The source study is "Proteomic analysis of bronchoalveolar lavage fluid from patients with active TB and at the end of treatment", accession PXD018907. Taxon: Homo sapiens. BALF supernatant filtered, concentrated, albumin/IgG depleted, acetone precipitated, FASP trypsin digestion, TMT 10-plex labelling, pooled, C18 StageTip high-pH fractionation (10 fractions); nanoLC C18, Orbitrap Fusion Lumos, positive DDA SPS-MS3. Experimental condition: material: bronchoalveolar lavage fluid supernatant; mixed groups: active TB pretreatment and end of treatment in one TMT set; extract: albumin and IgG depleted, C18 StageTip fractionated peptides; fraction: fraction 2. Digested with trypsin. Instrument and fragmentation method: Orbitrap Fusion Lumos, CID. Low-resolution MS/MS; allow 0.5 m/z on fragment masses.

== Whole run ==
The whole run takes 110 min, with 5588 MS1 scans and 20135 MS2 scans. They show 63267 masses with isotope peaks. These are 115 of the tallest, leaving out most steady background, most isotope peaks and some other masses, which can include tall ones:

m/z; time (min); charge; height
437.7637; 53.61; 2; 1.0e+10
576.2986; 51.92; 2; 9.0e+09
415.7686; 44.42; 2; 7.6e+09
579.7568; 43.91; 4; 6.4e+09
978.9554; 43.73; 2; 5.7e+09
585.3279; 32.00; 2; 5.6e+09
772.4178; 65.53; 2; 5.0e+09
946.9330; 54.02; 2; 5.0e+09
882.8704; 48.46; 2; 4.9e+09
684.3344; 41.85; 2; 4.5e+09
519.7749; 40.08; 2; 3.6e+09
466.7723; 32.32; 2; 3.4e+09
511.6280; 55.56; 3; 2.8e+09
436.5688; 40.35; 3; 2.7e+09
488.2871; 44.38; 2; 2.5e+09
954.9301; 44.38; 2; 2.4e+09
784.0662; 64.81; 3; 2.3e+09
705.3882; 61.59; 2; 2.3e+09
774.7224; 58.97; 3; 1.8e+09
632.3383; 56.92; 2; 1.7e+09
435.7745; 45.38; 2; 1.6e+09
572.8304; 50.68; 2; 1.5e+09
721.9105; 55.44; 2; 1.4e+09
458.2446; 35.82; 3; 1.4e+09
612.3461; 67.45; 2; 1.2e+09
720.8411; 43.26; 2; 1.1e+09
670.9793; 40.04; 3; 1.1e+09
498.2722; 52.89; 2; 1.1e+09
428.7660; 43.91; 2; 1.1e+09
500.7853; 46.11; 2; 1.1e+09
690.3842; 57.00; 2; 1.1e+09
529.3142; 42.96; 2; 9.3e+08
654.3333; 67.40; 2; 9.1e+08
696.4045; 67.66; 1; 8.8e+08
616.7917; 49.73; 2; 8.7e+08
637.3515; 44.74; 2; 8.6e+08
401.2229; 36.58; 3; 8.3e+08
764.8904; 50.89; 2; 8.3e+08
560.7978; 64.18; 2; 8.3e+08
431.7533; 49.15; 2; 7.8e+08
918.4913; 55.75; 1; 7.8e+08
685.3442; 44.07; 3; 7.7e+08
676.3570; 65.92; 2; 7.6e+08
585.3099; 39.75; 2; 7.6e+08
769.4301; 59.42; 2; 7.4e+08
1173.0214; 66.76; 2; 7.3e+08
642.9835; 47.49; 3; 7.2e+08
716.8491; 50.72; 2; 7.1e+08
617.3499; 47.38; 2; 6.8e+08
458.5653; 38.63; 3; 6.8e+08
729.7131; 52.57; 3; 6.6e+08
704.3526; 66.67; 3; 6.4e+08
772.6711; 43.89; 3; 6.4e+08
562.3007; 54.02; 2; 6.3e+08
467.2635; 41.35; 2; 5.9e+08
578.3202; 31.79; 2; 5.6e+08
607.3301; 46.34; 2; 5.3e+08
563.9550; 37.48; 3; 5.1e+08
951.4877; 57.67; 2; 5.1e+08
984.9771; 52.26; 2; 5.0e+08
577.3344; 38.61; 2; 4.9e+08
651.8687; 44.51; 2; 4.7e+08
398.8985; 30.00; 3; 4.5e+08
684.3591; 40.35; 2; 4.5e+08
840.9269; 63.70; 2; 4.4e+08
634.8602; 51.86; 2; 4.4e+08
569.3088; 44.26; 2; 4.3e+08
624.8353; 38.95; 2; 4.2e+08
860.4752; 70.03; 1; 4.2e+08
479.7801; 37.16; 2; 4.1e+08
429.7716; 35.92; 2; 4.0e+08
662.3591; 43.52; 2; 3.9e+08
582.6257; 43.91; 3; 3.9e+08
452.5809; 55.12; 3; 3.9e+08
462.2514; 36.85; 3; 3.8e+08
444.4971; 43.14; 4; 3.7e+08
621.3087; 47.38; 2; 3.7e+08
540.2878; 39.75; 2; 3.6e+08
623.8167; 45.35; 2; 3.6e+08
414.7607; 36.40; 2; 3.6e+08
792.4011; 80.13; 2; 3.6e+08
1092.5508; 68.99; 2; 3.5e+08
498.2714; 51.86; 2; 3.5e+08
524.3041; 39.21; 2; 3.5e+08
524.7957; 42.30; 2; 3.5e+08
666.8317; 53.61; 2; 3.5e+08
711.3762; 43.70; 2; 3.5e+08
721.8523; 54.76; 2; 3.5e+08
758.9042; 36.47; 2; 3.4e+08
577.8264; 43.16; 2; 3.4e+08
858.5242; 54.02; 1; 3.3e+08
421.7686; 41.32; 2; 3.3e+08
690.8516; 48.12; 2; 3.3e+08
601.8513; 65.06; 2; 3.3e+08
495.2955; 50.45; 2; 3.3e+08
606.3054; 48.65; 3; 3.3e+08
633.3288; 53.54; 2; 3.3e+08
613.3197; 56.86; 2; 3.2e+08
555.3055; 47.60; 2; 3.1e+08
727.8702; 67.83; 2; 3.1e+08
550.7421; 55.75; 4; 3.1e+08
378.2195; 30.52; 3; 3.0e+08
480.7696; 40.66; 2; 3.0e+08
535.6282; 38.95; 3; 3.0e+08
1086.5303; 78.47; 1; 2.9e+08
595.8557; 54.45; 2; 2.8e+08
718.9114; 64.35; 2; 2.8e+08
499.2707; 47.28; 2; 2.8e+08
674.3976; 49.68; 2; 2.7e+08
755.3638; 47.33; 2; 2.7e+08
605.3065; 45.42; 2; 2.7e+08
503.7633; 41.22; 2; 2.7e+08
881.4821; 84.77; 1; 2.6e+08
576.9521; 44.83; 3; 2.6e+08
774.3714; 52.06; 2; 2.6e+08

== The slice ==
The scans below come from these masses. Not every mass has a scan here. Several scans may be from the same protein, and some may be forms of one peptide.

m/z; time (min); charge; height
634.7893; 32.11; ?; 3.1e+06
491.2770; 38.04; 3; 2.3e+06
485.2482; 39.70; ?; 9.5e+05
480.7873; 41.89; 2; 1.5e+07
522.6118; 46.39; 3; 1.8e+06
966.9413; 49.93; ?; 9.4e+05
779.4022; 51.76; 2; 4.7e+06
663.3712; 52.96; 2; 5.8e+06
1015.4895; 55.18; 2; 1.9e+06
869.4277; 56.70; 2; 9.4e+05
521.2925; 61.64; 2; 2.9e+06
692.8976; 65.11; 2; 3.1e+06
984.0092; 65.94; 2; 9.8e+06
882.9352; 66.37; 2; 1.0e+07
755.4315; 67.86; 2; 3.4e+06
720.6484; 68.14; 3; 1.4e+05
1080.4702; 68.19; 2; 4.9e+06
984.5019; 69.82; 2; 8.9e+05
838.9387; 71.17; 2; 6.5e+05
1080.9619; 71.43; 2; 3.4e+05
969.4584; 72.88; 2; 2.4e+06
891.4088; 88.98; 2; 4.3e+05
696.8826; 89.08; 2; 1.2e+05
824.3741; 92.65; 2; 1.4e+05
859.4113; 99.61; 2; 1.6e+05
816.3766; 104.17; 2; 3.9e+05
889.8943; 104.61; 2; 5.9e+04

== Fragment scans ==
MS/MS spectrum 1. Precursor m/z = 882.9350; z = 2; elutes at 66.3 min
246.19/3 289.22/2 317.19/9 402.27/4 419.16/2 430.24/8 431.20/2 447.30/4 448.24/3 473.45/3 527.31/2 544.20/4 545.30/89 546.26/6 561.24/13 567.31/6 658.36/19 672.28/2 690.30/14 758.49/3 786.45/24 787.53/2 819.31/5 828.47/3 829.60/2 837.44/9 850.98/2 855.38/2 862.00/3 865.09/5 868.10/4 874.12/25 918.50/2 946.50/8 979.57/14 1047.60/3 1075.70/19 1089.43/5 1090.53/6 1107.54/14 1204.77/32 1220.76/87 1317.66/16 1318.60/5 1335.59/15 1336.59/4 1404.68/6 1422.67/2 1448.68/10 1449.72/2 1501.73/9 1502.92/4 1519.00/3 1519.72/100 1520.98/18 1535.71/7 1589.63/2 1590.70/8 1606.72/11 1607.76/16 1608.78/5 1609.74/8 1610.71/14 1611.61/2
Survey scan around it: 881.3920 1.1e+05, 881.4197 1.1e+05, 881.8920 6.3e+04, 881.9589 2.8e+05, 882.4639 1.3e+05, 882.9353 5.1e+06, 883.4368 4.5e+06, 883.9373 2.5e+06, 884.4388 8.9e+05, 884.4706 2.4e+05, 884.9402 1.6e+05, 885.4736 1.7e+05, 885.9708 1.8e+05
Interpreted peaks:
246.19 y2
289.22 a1
317.19 b1
402.27 a2
448.24 y4
527.31 b3-H2O
544.20 y5-NH3
545.30 b3
546.26 b3 iso1
561.24 y5
658.36 b4
672.28 y6-H2O
690.30 y6
758.49 a5
786.45 b5
787.53 b5 iso1
819.31 y7
874.12 parent-H2O^2
918.50 a6
946.50 b6
979.57 y8
1047.60 a7
1075.70 b7
1089.43 y9-H2O
1090.53 y9-NH3
1107.54 y9
1204.77 b8
1220.76 y10
1317.66 b9
1335.59 y11
1336.59 y11 iso1
1404.68 b10
1448.68 y12
1449.72 y12 iso1
1501.73 b11-H2O
1502.92 b11-H2O iso1
1519.72 b11
1590.70 b12
Likeliest peptide: [+229.1629]-SLDIQC[+57.0215]EELSDAR
Conf.: 99%
From: Ribonuclease inhibitor (RNH1, P13489)

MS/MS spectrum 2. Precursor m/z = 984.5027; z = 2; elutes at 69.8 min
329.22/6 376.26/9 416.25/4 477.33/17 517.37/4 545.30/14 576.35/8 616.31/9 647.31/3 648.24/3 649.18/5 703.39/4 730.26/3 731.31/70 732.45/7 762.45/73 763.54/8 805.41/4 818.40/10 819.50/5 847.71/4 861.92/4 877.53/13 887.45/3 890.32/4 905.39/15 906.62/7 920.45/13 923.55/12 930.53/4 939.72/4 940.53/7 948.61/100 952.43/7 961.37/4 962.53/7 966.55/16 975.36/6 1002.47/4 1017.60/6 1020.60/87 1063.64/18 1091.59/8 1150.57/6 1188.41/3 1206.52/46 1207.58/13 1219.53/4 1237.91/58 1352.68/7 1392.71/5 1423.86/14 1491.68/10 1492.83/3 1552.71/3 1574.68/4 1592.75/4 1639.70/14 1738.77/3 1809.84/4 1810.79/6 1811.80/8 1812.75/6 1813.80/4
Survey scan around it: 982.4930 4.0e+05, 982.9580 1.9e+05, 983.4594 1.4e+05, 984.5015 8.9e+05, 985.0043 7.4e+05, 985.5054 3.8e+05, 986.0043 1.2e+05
Interpreted peaks:
329.22 b1
376.26 y1
416.25 b2
477.33 y2
517.37 a3
545.30 b3
576.35 y3
616.31 b4
703.39 a5
731.31 b5
732.45 b5 iso1
762.45 y4
763.54 y4 iso1
818.40 b6
819.50 b6 iso1
877.53 y5
887.45 b7-H2O
905.39 b7
930.53 y6-H2O
948.61 y6
1002.47 b8-H2O
1020.60 b8
1063.64 y7
1091.59 b9
1150.57 y8
1206.52 b10
1207.58 b10 iso1
1219.53 y9-H2O
1352.68 y10
1392.71 b11
1423.86 y11
1491.68 b12
1492.83 b12 iso1
1552.71 y12
1574.68 b13-H2O
1592.75 b13
1639.70 y13
Likeliest peptide: [+229.1629]-VSEADSSN[+0.9840]ADWVTK[+229.1629]
Conf.: 99%
From: Complement factor B (CFB, P00751)

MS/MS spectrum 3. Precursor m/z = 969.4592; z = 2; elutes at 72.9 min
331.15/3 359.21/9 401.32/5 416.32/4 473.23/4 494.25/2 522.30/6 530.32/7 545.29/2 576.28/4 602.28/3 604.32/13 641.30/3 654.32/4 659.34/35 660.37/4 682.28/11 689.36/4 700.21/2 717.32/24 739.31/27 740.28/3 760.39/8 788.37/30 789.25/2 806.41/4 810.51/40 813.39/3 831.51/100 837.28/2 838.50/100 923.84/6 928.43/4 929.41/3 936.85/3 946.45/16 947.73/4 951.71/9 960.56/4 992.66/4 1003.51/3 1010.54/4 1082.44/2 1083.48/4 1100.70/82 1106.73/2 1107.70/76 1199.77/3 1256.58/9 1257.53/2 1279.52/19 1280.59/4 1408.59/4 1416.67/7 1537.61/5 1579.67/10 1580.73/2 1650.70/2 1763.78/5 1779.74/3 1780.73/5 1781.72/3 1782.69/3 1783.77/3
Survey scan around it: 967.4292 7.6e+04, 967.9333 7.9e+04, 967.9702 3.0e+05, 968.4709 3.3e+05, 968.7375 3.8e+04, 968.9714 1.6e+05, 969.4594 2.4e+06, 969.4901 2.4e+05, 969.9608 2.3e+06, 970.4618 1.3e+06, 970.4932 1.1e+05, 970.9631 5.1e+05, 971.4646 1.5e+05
Interpreted peaks:
331.15 a1
359.21 b1
401.32 y3
416.32 y7^2
494.25 a2
522.30 b2
530.32 y4
641.30 y5-H2O
654.32 a3
659.34 y5
660.37 y5 iso1
682.28 b3
739.31 b4
740.28 b4 iso1
813.39 y7-H2O
831.51 y7
838.50 b5
928.43 y8-H2O
946.45 y8
960.56 parent-H2O^2
1003.51 y9
1082.44 y10-H2O
1083.48 y10-NH3
1100.70 y10
1256.58 y12
1257.53 y12 iso1
1279.52 b10
1280.59 b10 iso1
1408.59 b11
1416.67 y13
1537.61 b12
1579.67 y14
1580.73 y14 iso1
1650.70 b13
1763.78 b14
Likeliest peptide: [+229.1629]-EYC[+57.0215]GVPGDGDEELLR
Conf.: 99%
From: Protein AMBP (AMBP, P02760)

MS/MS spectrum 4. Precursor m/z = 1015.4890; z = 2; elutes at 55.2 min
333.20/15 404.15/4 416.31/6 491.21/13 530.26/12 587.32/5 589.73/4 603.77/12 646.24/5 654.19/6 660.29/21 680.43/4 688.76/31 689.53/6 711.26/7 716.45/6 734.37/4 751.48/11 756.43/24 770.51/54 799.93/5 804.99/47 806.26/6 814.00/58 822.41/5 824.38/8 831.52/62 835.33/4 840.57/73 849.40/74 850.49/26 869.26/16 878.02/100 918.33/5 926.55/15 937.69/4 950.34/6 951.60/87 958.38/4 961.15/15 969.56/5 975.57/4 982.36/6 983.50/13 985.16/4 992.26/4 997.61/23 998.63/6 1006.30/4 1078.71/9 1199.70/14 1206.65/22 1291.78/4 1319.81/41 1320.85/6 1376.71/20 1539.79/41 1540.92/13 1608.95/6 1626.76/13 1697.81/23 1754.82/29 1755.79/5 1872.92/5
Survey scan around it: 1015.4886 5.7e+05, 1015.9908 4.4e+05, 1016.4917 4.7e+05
Interpreted peaks:
333.20 y3
404.15 y4
491.21 y5
587.32 b1
654.19 y6
660.29 b7^2
688.76 b8^2 or a2
711.26 y7
716.45 b2
770.51 b9^2
806.26 y8-H2O
814.00 b10^2
824.38 y8
831.52 b3
849.40 b11^2
878.02 b12^2
926.55 b13^2
1078.71 b5
1199.70 y11
1206.65 b6
1291.78 a7
1319.81 b7
1320.85 b7 iso1
1376.71 b8
1539.79 b9
1540.92 b9 iso1
1608.95 b10-H2O
1626.76 b10
1697.81 b11
1754.82 b12
1755.79 b12 iso1
Likeliest peptide: [+229.1629]-K[+229.1629]EDSC[+57.0215]QLGYSAGPC[+57.0215]
Conf.: 99%
From: Protein AMBP (AMBP, P02760)

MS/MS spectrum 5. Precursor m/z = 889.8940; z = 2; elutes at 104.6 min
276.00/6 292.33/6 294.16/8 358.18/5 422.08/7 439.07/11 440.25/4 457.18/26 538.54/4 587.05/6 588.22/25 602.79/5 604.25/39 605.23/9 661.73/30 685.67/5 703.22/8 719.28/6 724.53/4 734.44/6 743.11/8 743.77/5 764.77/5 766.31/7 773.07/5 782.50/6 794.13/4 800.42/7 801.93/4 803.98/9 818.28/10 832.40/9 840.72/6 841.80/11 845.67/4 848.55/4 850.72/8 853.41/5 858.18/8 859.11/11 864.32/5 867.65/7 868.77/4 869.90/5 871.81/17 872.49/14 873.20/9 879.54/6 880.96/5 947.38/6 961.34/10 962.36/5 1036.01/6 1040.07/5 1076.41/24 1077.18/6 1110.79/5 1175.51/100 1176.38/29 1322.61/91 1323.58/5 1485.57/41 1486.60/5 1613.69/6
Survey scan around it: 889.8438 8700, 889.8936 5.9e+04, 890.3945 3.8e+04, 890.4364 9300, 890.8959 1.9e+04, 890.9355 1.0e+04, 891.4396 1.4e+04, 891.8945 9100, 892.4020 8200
Interpreted peaks:
276.00 y2-H2O
294.16 y2
439.07 y3-H2O
440.25 y3-H2O iso1
457.18 y3
588.22 b3-NH3
604.25 y4
605.23 b3
703.22 y5
719.28 b4
800.42 y6-H2O
818.28 y6
832.40 b5
880.96 parent-H2O^2
947.38 y7
961.34 b6
962.36 b6 iso1
1076.41 b7
1175.51 b8
1176.38 b8 iso1
1322.61 b9
1323.58 b9 iso1
1485.57 b10
1486.60 b10 iso1
1613.69 b11
Likeliest peptide: [+229.1629]-DMENLEDVFYQM[+15.9949]
Conf.: 99%
From: Complement factor B (CFB, P00751)

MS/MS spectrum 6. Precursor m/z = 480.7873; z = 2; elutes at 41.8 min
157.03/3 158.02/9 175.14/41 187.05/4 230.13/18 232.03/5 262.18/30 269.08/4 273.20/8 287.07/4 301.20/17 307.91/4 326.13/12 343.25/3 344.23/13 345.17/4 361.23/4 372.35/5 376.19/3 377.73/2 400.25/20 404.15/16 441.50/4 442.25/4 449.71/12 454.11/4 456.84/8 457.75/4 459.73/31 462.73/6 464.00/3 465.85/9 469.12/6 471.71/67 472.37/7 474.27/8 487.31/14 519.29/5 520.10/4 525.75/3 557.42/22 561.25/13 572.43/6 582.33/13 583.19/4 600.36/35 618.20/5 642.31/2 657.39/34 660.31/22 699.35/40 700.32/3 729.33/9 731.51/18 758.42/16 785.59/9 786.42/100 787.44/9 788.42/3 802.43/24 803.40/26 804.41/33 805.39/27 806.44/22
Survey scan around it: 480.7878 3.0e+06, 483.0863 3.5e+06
Interpreted peaks:
157.03 y1-H2O
158.02 y1-NH3
175.14 y1
262.18 y2
273.20 a1
301.20 b1
343.25 y3-H2O
344.23 y3-NH3
361.23 y3
372.35 a2
400.25 b2
471.71 parent-H2O^2
561.25 y5
582.33 b4-H2O
583.19 b4-H2O iso1
600.36 b4
642.31 y6-H2O
660.31 y6
699.35 b5
700.32 b5 iso1
758.42 a6
786.42 b6
787.44 b6 iso1
Likeliest peptide: [+229.1629]-AVAEVSR
Conf.: 99%
From: Cytosolic phospholipase A2 beta (PLA2G4B, P0C869)

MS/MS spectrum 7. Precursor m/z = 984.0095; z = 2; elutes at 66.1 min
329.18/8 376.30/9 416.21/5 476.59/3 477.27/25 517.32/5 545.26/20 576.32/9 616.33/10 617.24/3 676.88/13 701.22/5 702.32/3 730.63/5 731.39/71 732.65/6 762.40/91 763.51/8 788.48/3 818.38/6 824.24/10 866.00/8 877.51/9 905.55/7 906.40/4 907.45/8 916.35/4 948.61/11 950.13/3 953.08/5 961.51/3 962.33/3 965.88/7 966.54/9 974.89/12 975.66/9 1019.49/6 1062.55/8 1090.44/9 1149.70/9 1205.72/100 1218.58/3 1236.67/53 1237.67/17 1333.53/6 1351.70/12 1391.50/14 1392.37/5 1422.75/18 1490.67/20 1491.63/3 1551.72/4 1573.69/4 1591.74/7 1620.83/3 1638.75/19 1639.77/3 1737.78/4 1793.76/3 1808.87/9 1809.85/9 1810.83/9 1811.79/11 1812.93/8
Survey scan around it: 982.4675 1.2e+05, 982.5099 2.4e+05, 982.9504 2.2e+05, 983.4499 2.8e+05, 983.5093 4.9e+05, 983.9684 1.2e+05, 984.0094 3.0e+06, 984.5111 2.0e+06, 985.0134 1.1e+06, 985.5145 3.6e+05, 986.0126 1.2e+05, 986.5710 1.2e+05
Relative to scan 2, this peptide measures about 0.99 Da lighter. Recurring here: that scan's b6, b7, y1, y2, y3, y4, y5 and y6.
Interpreted peaks:
329.18 b1
376.30 y1
416.21 b2
477.27 y2
517.32 a3
545.26 b3
576.32 y3
616.33 b4
617.24 b4 iso1
731.39 b5
762.40 y4
763.51 y4 iso1
818.38 b6
877.51 y5
905.55 b7
906.40 b7 iso1
948.61 y6
974.89 parent-H2O^2
1019.49 b8
1090.44 b9
1149.70 y8
1205.72 b10
1218.58 y9-H2O
1236.67 y9
1237.67 y9 iso1
1333.53 y10-H2O
1351.70 y10
1391.50 b11
1392.37 b11 iso1
1422.75 y11
1490.67 b12
1491.63 b12 iso1
1551.72 y12
1573.69 b13-H2O
1591.74 b13
1620.83 y13-H2O
1638.75 y13
1639.77 y13 iso1
Likeliest peptide: [+229.1629]-VSEADSSNADWVTK[+229.1629]
Conf.: 99%
From: Complement factor B (CFB, P00751)

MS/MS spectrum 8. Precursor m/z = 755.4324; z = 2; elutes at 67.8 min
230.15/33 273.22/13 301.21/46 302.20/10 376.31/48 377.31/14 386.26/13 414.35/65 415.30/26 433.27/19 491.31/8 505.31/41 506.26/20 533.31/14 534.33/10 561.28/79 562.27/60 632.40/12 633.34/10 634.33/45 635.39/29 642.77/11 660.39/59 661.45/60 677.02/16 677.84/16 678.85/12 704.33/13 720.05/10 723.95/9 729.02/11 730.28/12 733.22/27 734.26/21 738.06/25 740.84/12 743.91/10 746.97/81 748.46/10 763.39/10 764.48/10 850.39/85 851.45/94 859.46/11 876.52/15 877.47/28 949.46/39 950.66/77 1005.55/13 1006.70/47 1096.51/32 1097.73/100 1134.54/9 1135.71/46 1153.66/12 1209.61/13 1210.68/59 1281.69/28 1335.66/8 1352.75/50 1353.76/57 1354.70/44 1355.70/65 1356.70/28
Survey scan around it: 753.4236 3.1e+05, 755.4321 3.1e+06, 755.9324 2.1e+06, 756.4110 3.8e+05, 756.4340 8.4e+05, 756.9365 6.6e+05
Interpreted peaks:
273.22 a1
301.21 b1
376.31 y1
377.31 y1 iso1
386.26 a2
414.35 b2
505.31 y2
533.31 a3
561.28 b3
632.40 a4
634.33 y3
660.39 b4
763.39 y4
850.39 y5
876.52 b6
949.46 y6
1005.55 b7
1096.51 y7
1134.54 b8
1209.61 y8
Likeliest peptide: [+229.1629]-ALFVSEEEK[+229.1629]
Conf.: 99%
From: Complement factor B (CFB, P00751)

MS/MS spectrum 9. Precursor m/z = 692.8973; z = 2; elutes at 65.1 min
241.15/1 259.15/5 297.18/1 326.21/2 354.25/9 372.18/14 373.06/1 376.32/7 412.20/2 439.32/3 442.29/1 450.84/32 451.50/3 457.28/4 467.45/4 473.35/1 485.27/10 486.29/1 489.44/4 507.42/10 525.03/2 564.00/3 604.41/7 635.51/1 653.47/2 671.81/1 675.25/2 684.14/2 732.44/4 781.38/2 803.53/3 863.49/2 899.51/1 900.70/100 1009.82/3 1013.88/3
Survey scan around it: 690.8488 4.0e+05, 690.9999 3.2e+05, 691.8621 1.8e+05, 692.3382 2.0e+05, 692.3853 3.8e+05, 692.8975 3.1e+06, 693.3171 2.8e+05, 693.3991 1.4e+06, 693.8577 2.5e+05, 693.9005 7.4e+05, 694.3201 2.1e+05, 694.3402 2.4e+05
Interpreted peaks:
241.15 b2-H2O
259.15 b2
354.25 b3-H2O
372.18 b3
373.06 b3 iso1
376.32 y1
450.84 y6^2
457.28 a4
485.27 b4
486.29 b4 iso1
489.44 y2
507.42 y7^2
564.00 y8^2
604.41 y3
684.14 parent-H2O^2
732.44 y4
803.53 y5
900.70 y6
Likeliest peptide: EELLPAQDIK[+229.1629]
Conf.: 99%
From: Complement factor B (CFB, P00751)

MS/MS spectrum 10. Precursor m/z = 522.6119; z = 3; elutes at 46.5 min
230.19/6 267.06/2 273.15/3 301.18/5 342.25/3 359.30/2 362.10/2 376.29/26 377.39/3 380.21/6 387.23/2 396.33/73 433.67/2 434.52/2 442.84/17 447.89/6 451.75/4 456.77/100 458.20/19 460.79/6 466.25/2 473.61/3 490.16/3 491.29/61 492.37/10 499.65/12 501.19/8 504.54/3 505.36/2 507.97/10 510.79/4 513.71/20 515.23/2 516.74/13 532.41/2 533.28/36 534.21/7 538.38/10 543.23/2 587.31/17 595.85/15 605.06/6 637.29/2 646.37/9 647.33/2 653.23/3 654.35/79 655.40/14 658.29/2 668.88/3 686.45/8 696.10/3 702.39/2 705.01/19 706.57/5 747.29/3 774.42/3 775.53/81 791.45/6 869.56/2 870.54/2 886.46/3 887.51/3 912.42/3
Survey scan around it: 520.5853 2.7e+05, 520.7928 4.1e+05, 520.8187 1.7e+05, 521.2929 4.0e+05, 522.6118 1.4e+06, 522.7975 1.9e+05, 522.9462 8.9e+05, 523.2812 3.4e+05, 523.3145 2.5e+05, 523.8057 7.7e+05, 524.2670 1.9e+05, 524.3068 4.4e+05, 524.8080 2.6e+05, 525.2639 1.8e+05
Interpreted peaks:
376.29 y1
377.39 y1 iso1
396.33 y4^2
456.77 b6^2
460.79 y5^2
491.29 y2
492.37 y2 iso1
516.74 parent-H2O^3
533.28 b3
534.21 b3 iso1
538.38 b7^2
595.85 b8^2
646.37 b4
647.33 b4 iso1
654.35 y3
655.40 y3 iso1
774.42 y4-NH3
775.53 b5
791.45 y4
912.42 b6
Likeliest peptide: [+229.1629]-TSDLEHYDK[+229.1629]
Conf.: 99%
From: Nucleobindin-2 (NUCB2, P80303)

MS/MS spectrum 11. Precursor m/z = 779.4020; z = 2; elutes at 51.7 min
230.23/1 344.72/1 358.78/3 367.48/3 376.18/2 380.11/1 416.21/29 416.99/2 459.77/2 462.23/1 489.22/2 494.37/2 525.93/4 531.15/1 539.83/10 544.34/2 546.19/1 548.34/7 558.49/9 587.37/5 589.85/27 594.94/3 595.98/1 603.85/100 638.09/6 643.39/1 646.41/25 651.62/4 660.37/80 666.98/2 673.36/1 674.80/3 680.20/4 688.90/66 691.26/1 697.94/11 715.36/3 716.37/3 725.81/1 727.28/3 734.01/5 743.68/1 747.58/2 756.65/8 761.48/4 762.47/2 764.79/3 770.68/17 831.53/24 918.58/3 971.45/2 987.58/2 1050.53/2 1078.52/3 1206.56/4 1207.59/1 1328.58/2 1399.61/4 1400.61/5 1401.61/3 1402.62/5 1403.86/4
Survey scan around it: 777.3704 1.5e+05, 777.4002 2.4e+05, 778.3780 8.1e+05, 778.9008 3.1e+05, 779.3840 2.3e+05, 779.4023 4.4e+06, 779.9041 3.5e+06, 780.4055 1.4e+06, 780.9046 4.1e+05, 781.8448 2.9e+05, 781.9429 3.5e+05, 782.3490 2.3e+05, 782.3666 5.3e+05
Against scan 4, this peptide measures about 472.17 Da lighter. The peaks in common include that scan's b1, b2, b3, b5, b6 and b7^2. Shifted by that mass: that scan's y11 to 727.28 (y6 here).
Interpreted peaks:
539.83 b5^2
587.37 b1
603.85 b6^2
660.37 b7^2
688.90 b8^2
716.37 b2
727.28 y6
770.68 parent-H2O^2
831.53 b3
918.58 b4
971.45 y8
1078.52 b5
1206.56 b6
1207.59 b6 iso1
Likeliest peptide: [+229.1629]-K[+229.1629]EDSC[+57.0215]QLGY
Conf.: 99%
From: Protein AMBP (AMBP, P02760)

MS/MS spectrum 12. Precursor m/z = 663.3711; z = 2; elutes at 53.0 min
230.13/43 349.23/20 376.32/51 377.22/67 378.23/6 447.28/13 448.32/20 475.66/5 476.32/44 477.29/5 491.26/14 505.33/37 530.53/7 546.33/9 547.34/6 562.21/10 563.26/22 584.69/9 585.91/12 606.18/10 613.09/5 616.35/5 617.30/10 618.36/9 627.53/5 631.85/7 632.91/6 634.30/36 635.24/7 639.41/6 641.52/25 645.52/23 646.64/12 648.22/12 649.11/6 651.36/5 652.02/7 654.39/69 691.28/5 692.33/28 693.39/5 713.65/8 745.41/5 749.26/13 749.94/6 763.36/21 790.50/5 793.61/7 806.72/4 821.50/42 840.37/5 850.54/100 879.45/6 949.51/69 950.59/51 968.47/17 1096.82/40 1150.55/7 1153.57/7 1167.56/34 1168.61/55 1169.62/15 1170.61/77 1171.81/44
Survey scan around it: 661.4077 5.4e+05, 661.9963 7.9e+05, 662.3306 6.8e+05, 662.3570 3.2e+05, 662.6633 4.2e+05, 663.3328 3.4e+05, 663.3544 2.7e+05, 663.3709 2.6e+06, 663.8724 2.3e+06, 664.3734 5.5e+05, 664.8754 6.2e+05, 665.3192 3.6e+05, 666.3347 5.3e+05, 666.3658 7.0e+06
Compared with scan 8, the neutral mass is about 184.12 Da lighter. Shared peaks include scan 8's y1, y2, y3, y4, y5 and y6. Shifted by that mass: scan 8's b3 to 377.22 (b1 here), b4 to 476.32 (b2 here), b6 to 692.33 (b4 here), b7 to 821.50 (b5 here).
Interpreted peaks:
349.23 a1
376.32 y1
377.22 b1
378.23 b1 iso1
448.32 a2
476.32 b2
477.29 b2 iso1
505.33 y2
546.33 b3-NH3
563.26 b3
616.35 y3-H2O
617.30 y3-NH3
634.30 y3
635.24 y3 iso1
654.39 parent-H2O^2
692.33 b4
693.39 b4 iso1
745.41 y4-H2O
763.36 y4
821.50 b5
850.54 y5
949.51 y6
950.59 y6 iso1
Likeliest peptide: [+229.1629]-FVSEEEK[+229.1629]
Conf.: 99%
From: Complement factor B (CFB, P00751)

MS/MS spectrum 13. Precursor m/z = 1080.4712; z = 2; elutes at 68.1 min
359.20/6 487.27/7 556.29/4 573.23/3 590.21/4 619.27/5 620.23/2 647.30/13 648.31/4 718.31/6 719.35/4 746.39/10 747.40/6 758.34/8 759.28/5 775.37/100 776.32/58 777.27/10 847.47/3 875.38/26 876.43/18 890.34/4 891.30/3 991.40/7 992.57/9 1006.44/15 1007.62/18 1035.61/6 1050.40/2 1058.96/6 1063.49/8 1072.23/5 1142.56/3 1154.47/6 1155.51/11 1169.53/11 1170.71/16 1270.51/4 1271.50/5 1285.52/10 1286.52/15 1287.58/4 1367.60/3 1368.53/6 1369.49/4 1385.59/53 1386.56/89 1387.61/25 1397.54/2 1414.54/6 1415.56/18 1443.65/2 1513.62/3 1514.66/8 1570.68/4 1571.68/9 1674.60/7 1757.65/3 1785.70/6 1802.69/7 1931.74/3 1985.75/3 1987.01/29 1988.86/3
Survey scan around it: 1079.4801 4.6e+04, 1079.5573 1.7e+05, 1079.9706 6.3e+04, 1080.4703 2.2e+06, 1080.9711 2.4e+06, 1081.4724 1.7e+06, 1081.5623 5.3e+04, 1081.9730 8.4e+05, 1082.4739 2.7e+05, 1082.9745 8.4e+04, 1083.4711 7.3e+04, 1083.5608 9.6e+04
Interpreted peaks:
359.20 b1
487.27 b2
573.23 y4-NH3
590.21 y4
619.27 a3
647.30 b3
648.31 b3 iso1
718.31 y5
746.39 b4
758.34 y6-NH3
759.28 y6-NH3 iso1
775.37 y6
776.32 y6 iso1
847.47 a5
875.38 b5
876.43 b5 iso1
890.34 y7
891.30 y7 iso1
991.40 y8
1006.44 b6
1154.47 y9
1169.53 b7
1270.51 b8
1285.52 y10
1367.60 b9-H2O
1368.53 b9-NH3
1369.49 b9-NH3 iso1
1385.59 b9
1397.54 y11-NH3
1414.54 y11
1513.62 y12
1570.68 b11
1985.75 b14
Likeliest peptide: [+229.1629]-EQC[+57.0215]VEMYTDGQWNDR
Conf.: 99%
From: Pulmonary surfactant-associated protein A1 (SFTPA1, Q8IWL2) (or a close relative)

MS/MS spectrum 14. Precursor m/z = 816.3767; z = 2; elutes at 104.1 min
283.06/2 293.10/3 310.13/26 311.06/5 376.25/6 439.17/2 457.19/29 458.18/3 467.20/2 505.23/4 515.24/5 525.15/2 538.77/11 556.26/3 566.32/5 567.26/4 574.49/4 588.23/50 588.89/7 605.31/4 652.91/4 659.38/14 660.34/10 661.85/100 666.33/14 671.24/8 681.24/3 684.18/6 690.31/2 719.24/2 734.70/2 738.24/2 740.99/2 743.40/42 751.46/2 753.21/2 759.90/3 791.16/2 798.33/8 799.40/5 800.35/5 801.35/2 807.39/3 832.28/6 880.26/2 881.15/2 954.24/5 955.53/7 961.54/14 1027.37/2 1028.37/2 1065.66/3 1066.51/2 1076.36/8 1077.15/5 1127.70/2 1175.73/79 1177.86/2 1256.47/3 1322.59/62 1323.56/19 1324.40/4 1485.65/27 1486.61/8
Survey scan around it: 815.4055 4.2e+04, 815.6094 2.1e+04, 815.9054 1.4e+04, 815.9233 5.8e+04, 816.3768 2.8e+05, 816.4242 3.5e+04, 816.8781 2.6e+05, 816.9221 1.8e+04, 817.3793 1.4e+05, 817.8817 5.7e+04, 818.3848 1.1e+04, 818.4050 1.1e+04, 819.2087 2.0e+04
Relative to scan 5, this peptide measures about 147.03 Da lighter. The peaks in common include scan 5's b3, b4, b5, b6, b7, b9 and b10. Moved by the same mass: that scan's y3 to 310.13 (y2 here), y4 to 457.19 (y3 here), y5 to 556.26 (y4 here), y6 to 671.24 (y5 here), y7 to 800.35 (y6 here).
Interpreted peaks:
293.10 y2-NH3
310.13 y2
439.17 y3-H2O
457.19 y3
556.26 y4
605.31 b3
671.24 y5
719.24 b4
800.35 y6
801.35 y6 iso1
807.39 parent-H2O^2
832.28 b5
961.54 b6
1027.37 y8
1076.36 b7
1322.59 b9
1323.56 b9 iso1
1485.65 b10
1486.61 b10 iso1
Likeliest peptide: [+229.1629]-DMENLEDVFYQ
Conf.: 99%
From: Complement factor B (CFB, P00751)

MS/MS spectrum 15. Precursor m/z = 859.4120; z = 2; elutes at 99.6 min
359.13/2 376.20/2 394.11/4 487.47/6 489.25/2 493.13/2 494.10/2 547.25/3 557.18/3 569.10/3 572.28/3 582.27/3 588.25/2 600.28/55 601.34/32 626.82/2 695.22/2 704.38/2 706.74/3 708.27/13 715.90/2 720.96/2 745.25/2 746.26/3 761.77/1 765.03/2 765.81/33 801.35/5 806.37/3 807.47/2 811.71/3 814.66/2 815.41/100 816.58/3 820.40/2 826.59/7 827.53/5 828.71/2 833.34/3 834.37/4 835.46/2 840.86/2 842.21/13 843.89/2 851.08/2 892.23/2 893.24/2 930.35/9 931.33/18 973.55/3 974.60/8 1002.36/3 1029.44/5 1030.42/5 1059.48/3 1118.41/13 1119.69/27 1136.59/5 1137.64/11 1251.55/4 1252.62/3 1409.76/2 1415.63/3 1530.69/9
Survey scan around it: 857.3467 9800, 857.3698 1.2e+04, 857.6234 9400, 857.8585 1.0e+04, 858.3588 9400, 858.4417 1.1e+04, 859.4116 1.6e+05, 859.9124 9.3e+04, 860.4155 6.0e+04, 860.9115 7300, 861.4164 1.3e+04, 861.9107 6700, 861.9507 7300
Interpreted peaks:
487.47 b3
572.28 a4
600.28 b4
745.25 y6
826.59 b6
827.53 b6 iso1
973.55 b7
1118.41 y9
1136.59 b8
1251.55 b9
1252.62 b9 iso1
Likeliest peptide: [+229.1629]-EAGIPEFYDYDVA
Conf.: 99%
From: Complement factor B (CFB, P00751)

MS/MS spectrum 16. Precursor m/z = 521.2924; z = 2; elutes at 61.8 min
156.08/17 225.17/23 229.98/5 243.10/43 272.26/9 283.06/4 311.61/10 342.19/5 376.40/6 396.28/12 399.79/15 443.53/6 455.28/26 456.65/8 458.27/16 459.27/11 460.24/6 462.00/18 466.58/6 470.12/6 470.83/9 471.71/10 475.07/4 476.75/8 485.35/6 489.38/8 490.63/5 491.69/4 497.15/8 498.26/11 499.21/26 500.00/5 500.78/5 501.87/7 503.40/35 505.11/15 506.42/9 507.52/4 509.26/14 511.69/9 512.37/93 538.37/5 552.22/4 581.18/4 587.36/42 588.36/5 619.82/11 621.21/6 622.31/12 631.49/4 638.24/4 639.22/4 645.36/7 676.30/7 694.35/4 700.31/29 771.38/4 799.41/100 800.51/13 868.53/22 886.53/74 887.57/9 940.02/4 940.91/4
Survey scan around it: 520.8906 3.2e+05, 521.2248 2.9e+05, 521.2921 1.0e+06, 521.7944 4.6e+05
Interpreted peaks:
156.08 y1
225.17 y2-H2O
243.10 y2
342.19 y3
455.28 y4
512.37 parent-H2O^2
552.22 y5-H2O
587.36 b3
588.36 b3 iso1
700.31 b4
799.41 b5
800.51 b5 iso1
868.53 b6-H2O
886.53 b6
887.57 b6 iso1
Likeliest peptide: [+229.1629]-ELDLVSH
Conf.: 90%
From: Nucleobindin-2 (NUCB2, P80303)

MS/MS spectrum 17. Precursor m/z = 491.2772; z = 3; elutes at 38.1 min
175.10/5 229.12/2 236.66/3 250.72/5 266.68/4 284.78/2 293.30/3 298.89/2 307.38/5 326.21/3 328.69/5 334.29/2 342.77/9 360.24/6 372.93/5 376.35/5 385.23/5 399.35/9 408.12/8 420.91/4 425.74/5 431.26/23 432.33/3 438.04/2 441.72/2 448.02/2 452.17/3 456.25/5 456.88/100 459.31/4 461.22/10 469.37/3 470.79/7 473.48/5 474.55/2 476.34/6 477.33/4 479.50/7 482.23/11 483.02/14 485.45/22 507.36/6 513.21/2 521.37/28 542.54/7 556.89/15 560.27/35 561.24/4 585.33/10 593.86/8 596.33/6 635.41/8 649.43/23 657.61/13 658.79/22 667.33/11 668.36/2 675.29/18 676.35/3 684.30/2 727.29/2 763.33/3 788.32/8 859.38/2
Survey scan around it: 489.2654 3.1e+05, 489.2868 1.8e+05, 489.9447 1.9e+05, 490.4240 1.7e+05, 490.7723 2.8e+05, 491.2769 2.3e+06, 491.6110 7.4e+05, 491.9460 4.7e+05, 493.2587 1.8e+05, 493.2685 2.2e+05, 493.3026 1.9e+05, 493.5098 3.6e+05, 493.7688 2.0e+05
Interpreted peaks:
175.10 y1
342.77 b4^2
360.24 y3
399.35 b5^2
431.26 y4
432.33 y4 iso1
456.88 b6^2
482.23 b2-H2O
485.45 parent-H2O^3
521.37 b7^2
556.89 b8^2
560.27 y5
561.24 y5 iso1
585.33 b9^2 or a3
596.33 b3-NH3
649.43 b10^2
667.33 b4-NH3
668.36 b4-NH3 iso1
675.29 y6
676.35 y6 iso1
684.30 b4
788.32 y7
859.38 y8
Likeliest peptide: [+229.1629]-RNLALDEAGQR
Conf.: 99%
From: Plasma membrane ascorbate-dependent reductase CYBRD1 (CYBRD1, Q53TN4)

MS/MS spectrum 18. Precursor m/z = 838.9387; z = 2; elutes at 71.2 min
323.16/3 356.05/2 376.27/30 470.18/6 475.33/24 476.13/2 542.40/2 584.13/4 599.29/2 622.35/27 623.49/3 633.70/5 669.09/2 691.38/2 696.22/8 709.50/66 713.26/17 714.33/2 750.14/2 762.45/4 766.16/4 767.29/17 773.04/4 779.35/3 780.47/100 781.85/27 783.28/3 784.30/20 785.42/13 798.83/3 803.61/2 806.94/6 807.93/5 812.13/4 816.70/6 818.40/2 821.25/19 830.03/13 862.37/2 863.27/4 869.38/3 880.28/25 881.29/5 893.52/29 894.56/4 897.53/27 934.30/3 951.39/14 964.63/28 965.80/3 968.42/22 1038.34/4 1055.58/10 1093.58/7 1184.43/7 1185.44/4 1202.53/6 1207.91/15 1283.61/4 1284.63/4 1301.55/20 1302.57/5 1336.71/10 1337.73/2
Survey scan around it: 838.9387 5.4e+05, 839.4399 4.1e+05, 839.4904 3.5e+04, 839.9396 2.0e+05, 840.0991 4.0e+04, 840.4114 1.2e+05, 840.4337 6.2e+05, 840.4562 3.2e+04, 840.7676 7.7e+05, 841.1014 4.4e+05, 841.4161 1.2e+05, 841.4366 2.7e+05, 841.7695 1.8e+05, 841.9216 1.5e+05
Interpreted peaks:
323.16 b3-H2O
376.27 y1
470.18 b4
475.33 y2
584.13 b5
622.35 y3
623.49 y3 iso1
691.38 y4-H2O
696.22 b6-NH3
709.50 y4
713.26 b6
714.33 b6 iso1
762.45 y5-H2O
767.29 b7-NH3
780.47 y5
781.85 y12^2
784.30 b7
830.03 parent-H2O^2
869.38 a8
880.28 b8-NH3
881.29 b8-NH3 iso1
893.52 y6
894.56 y6 iso1
897.53 b8
951.39 b9-NH3
964.63 y7
965.80 y7 iso1
968.42 b9
1038.34 b10-NH3
1055.58 b10
1093.58 y8
1184.43 b11-H2O
1202.53 b11
1283.61 b12-H2O
1284.63 b12-NH3
1301.55 b12
1302.57 b12 iso1
1336.71 y10
1337.73 y10 iso1
Likeliest peptide: NPEENEAIASFVK[+229.1629]
Conf.: 99%
From: Pulmonary surfactant-associated protein A1 (SFTPA1, Q8IWL2) (or a close relative)

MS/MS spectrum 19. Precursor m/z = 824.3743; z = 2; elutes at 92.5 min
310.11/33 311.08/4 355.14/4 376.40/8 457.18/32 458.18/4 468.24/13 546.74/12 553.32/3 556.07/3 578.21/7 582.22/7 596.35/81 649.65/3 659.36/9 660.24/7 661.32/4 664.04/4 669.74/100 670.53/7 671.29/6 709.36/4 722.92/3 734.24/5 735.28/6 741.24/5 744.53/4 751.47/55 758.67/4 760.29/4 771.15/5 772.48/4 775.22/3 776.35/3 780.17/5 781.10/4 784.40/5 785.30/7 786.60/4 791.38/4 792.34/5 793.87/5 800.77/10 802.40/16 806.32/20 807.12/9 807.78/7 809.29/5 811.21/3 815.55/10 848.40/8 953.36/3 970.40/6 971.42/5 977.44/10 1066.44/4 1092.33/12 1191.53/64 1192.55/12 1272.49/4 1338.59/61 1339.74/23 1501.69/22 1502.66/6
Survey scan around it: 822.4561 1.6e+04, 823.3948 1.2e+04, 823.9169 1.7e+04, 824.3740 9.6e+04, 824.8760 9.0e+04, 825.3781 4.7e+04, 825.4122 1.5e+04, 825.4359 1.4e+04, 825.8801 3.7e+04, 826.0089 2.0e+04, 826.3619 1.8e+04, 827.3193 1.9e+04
Compared with scan 14, this peptide measures about 16.00 Da heavier. The peaks in common include that scan's y2 and y3. Shifted by that mass: scan 14's b4 to 735.28, b5 to 848.40, b6 to 977.44, b7 to 1092.33, b9 to 1338.59.
Interpreted peaks:
310.11 y2
457.18 y3
458.18 y3 iso1
735.28 b4
815.55 parent-H2O^2
848.40 b5
977.44 b6
1092.33 b7
1191.53 b8
1192.55 b8 iso1
1338.59 b9
1339.74 b9 iso1
1501.69 b10
1502.66 b10 iso1
Likeliest peptide: [+229.1629]-DM[+15.9949]ENLEDVFYQ
Conf.: 99%
From: Complement factor B (CFB, P00751)

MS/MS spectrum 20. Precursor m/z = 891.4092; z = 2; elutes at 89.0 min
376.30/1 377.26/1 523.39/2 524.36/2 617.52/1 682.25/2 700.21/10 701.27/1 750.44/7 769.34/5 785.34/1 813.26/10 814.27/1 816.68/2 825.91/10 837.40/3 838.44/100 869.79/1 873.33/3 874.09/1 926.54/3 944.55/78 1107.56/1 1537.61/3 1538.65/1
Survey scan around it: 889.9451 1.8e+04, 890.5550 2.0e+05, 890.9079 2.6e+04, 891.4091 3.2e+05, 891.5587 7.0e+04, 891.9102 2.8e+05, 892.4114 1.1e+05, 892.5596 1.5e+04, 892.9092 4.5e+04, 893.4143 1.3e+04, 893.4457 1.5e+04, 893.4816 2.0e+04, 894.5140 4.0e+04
Relative to scan 3, this peptide measures about 156.10 Da lighter. Shared peaks include that scan's b5 and b12. Shifted by that mass: that scan's y10 to 944.55 (y9 here).
Interpreted peaks:
838.44 b5
926.54 y9-H2O
944.55 y9
1107.56 b8
1537.61 b12
1538.65 b12 iso1
Likeliest peptide: [+229.1629]-EYC[+57.0215]GVPGDGDEELL
Conf.: 90%
From: Protein AMBP (AMBP, P02760)

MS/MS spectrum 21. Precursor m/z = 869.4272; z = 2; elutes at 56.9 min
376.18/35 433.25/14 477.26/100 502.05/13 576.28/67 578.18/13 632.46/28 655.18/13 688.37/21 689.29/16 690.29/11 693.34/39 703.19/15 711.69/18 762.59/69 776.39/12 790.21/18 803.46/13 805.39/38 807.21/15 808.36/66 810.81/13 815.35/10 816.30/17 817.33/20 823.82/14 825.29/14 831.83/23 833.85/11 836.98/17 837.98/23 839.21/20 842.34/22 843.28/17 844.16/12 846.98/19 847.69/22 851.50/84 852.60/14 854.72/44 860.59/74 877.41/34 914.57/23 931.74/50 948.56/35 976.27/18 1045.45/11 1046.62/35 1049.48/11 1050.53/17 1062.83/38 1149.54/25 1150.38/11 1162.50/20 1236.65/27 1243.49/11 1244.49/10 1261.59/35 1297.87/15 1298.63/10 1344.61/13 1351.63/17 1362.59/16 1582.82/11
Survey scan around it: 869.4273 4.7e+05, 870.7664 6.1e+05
Relative to scan 7, this peptide measures about 229.16 Da lighter. Shared peaks include that scan's y2, y3, y4, y5, y6, y8, y9 and y10. Shifted by that mass: that scan's b5 to 502.05, b8 to 790.21, b10 to 976.27, b11 to 1162.50, b12 to 1261.59.
Interpreted peaks:
376.18 y1
477.26 y2
502.05 b5
576.28 y3
762.59 y4
776.39 y12^2
790.21 b8
860.59 parent-H2O^2
877.41 y5
948.56 y6
976.27 b10
1045.45 y7-NH3
1062.83 y7
1149.54 y8
1150.38 y8 iso1
1162.50 b11
1236.65 y9
1243.49 b12-H2O
1261.59 b12
1344.61 b13-H2O
1351.63 y10
1362.59 b13
Likeliest peptide: VSEADSSNADWVTK[+229.1629]
Conf.: 99%
From: Complement factor B (CFB, P00751)

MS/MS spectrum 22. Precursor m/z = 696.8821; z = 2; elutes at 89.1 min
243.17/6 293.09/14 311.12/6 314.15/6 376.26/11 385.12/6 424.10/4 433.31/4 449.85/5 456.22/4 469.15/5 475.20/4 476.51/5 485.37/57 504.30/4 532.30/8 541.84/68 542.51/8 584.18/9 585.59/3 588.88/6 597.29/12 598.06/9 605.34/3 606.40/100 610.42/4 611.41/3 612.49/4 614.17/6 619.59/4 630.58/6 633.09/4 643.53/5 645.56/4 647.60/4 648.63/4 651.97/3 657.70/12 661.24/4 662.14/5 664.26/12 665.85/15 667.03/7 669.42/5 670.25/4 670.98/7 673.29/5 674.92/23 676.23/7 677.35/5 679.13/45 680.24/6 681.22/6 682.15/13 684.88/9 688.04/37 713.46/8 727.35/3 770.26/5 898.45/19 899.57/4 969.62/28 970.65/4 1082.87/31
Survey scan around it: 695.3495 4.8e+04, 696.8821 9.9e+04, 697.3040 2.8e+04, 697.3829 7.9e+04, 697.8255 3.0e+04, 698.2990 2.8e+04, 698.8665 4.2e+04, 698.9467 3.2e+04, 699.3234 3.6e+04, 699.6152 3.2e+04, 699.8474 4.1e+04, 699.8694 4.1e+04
Interpreted peaks:
293.09 y2-H2O
311.12 y2
424.10 y3
456.22 b2
584.18 b3
605.34 y5-H2O
688.04 parent-H2O^2
713.46 b4
898.45 b6
899.57 b6 iso1
969.62 b7
970.65 b7 iso1
1082.87 b8
Likeliest peptide: [+229.1629]-LLQEGQALEY
Conf.: 99%
From: Complement factor B (CFB, P00751)

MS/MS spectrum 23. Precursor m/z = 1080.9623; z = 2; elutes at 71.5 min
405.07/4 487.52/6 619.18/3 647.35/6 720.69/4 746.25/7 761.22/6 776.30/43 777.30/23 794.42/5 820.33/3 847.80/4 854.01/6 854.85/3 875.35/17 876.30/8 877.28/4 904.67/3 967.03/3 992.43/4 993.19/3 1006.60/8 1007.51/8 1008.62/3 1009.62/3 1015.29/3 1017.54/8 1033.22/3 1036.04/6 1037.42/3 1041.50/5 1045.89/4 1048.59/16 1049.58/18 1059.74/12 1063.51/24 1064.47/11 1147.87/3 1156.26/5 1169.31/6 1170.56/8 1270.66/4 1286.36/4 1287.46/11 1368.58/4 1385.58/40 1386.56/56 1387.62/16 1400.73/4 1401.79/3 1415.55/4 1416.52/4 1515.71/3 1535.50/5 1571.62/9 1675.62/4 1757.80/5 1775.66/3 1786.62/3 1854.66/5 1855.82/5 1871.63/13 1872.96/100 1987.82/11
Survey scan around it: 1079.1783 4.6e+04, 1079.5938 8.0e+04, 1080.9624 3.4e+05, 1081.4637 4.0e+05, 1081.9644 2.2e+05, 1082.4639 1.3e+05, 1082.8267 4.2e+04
Interpreted peaks:
619.18 a3
647.35 b3
746.25 b4
776.30 y6
777.30 y6 iso1
875.35 b5
876.30 b5 iso1
992.43 y8
1006.60 b6
1169.31 b7
1270.66 b8
1286.36 y10
1368.58 b9-NH3
1385.58 b9
1415.55 y11
1571.62 b11
1757.80 b12
1854.66 b13-NH3
1855.82 b13-NH3 iso1
1871.63 b13
Likeliest peptide: [+229.1629]-EQC[+57.0215]VEMYTDGQ[+0.9840]WNDR
Conf.: 45%
Other candidates: [+229.1629]-EQC[+57.0215]VEMYTDGQWN[+0.9840]DR - 45%
The fragments leave the site open.
From: Pulmonary surfactant-associated protein A1 (SFTPA1, Q8IWL2) (or a close relative)

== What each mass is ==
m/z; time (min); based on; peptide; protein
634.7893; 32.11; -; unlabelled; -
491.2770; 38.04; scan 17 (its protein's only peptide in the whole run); [+229.1629]-RNLALDEAGQR; CYBRD1 (rests on one peptide)
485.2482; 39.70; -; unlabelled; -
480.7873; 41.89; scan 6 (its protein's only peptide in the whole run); [+229.1629]-AVAEVSR; PLA2G4B (rests on one peptide)
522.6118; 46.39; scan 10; [+229.1629]-TSDLEHYDK[+229.1629]; NUCB2
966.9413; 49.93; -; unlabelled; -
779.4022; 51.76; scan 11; [+229.1629]-K[+229.1629]EDSC[+57.0215]QLGY; AMBP
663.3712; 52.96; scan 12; [+229.1629]-FVSEEEK[+229.1629]; CFB
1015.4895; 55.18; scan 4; [+229.1629]-K[+229.1629]EDSC[+57.0215]QLGYSAGPC[+57.0215]; AMBP
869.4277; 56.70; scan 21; VSEADSSNADWVTK[+229.1629]; CFB
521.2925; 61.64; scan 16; [+229.1629]-ELDLVSH; NUCB2
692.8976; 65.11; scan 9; EELLPAQDIK[+229.1629]; CFB
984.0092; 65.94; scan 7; [+229.1629]-VSEADSSNADWVTK[+229.1629]; CFB
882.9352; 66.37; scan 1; [+229.1629]-SLDIQC[+57.0215]EELSDAR; RNH1
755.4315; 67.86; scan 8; [+229.1629]-ALFVSEEEK[+229.1629]; CFB
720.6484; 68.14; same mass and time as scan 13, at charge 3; [+229.1629]-EQC[+57.0215]VEMYTDGQWNDR; SFTPA1 (or a close relative)
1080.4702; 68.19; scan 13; [+229.1629]-EQC[+57.0215]VEMYTDGQWNDR; SFTPA1 (or a close relative)
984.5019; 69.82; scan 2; [+229.1629]-VSEADSSN[+0.9840]ADWVTK[+229.1629]; CFB
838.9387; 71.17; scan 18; NPEENEAIASFVK[+229.1629]; SFTPA1 (or a close relative)
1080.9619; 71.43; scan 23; [+229.1629]-EQC[+57.0215]VEMYTDGQ[+0.9840]WNDR (site uncertain); SFTPA1 (or a close relative)
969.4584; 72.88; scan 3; [+229.1629]-EYC[+57.0215]GVPGDGDEELLR; AMBP
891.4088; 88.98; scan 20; [+229.1629]-EYC[+57.0215]GVPGDGDEELL; AMBP
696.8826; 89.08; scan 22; [+229.1629]-LLQEGQALEY; CFB
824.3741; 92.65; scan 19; [+229.1629]-DM[+15.9949]ENLEDVFYQ; CFB
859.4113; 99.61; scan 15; [+229.1629]-EAGIPEFYDYDVA; CFB
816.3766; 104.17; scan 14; [+229.1629]-DMENLEDVFYQ; CFB
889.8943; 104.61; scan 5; [+229.1629]-DMENLEDVFYQM[+15.9949]; CFB

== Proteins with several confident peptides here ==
- Scans 2, 5, 7, 8, 9, 12, 14, 15, 19, 21 and 22: 8 peptides of Complement factor B (CFB, P00751). These scans cover residues 51-60, 324-337, 457-468, 566-578 and 620-638 of its 764 residues.
- Scans 3, 4, 11 and 20: 4 peptides of Protein AMBP (AMBP, P02760). These scans cover residues 227-240 and 335-349 of its 352 residues.
- Scans 10 and 16: 2 peptides of Nucleobindin-2 (NUCB2, P80303). These scans cover residues 91-97 and 163-171 of its 420 residues.
- Scans 13, 18 and 23: 2 peptides of Pulmonary surfactant-associated protein A1 (SFTPA1, Q8IWL2). These scans cover residues 167-179 and 222-236 of its 248 residues. Each could also come from a close relative.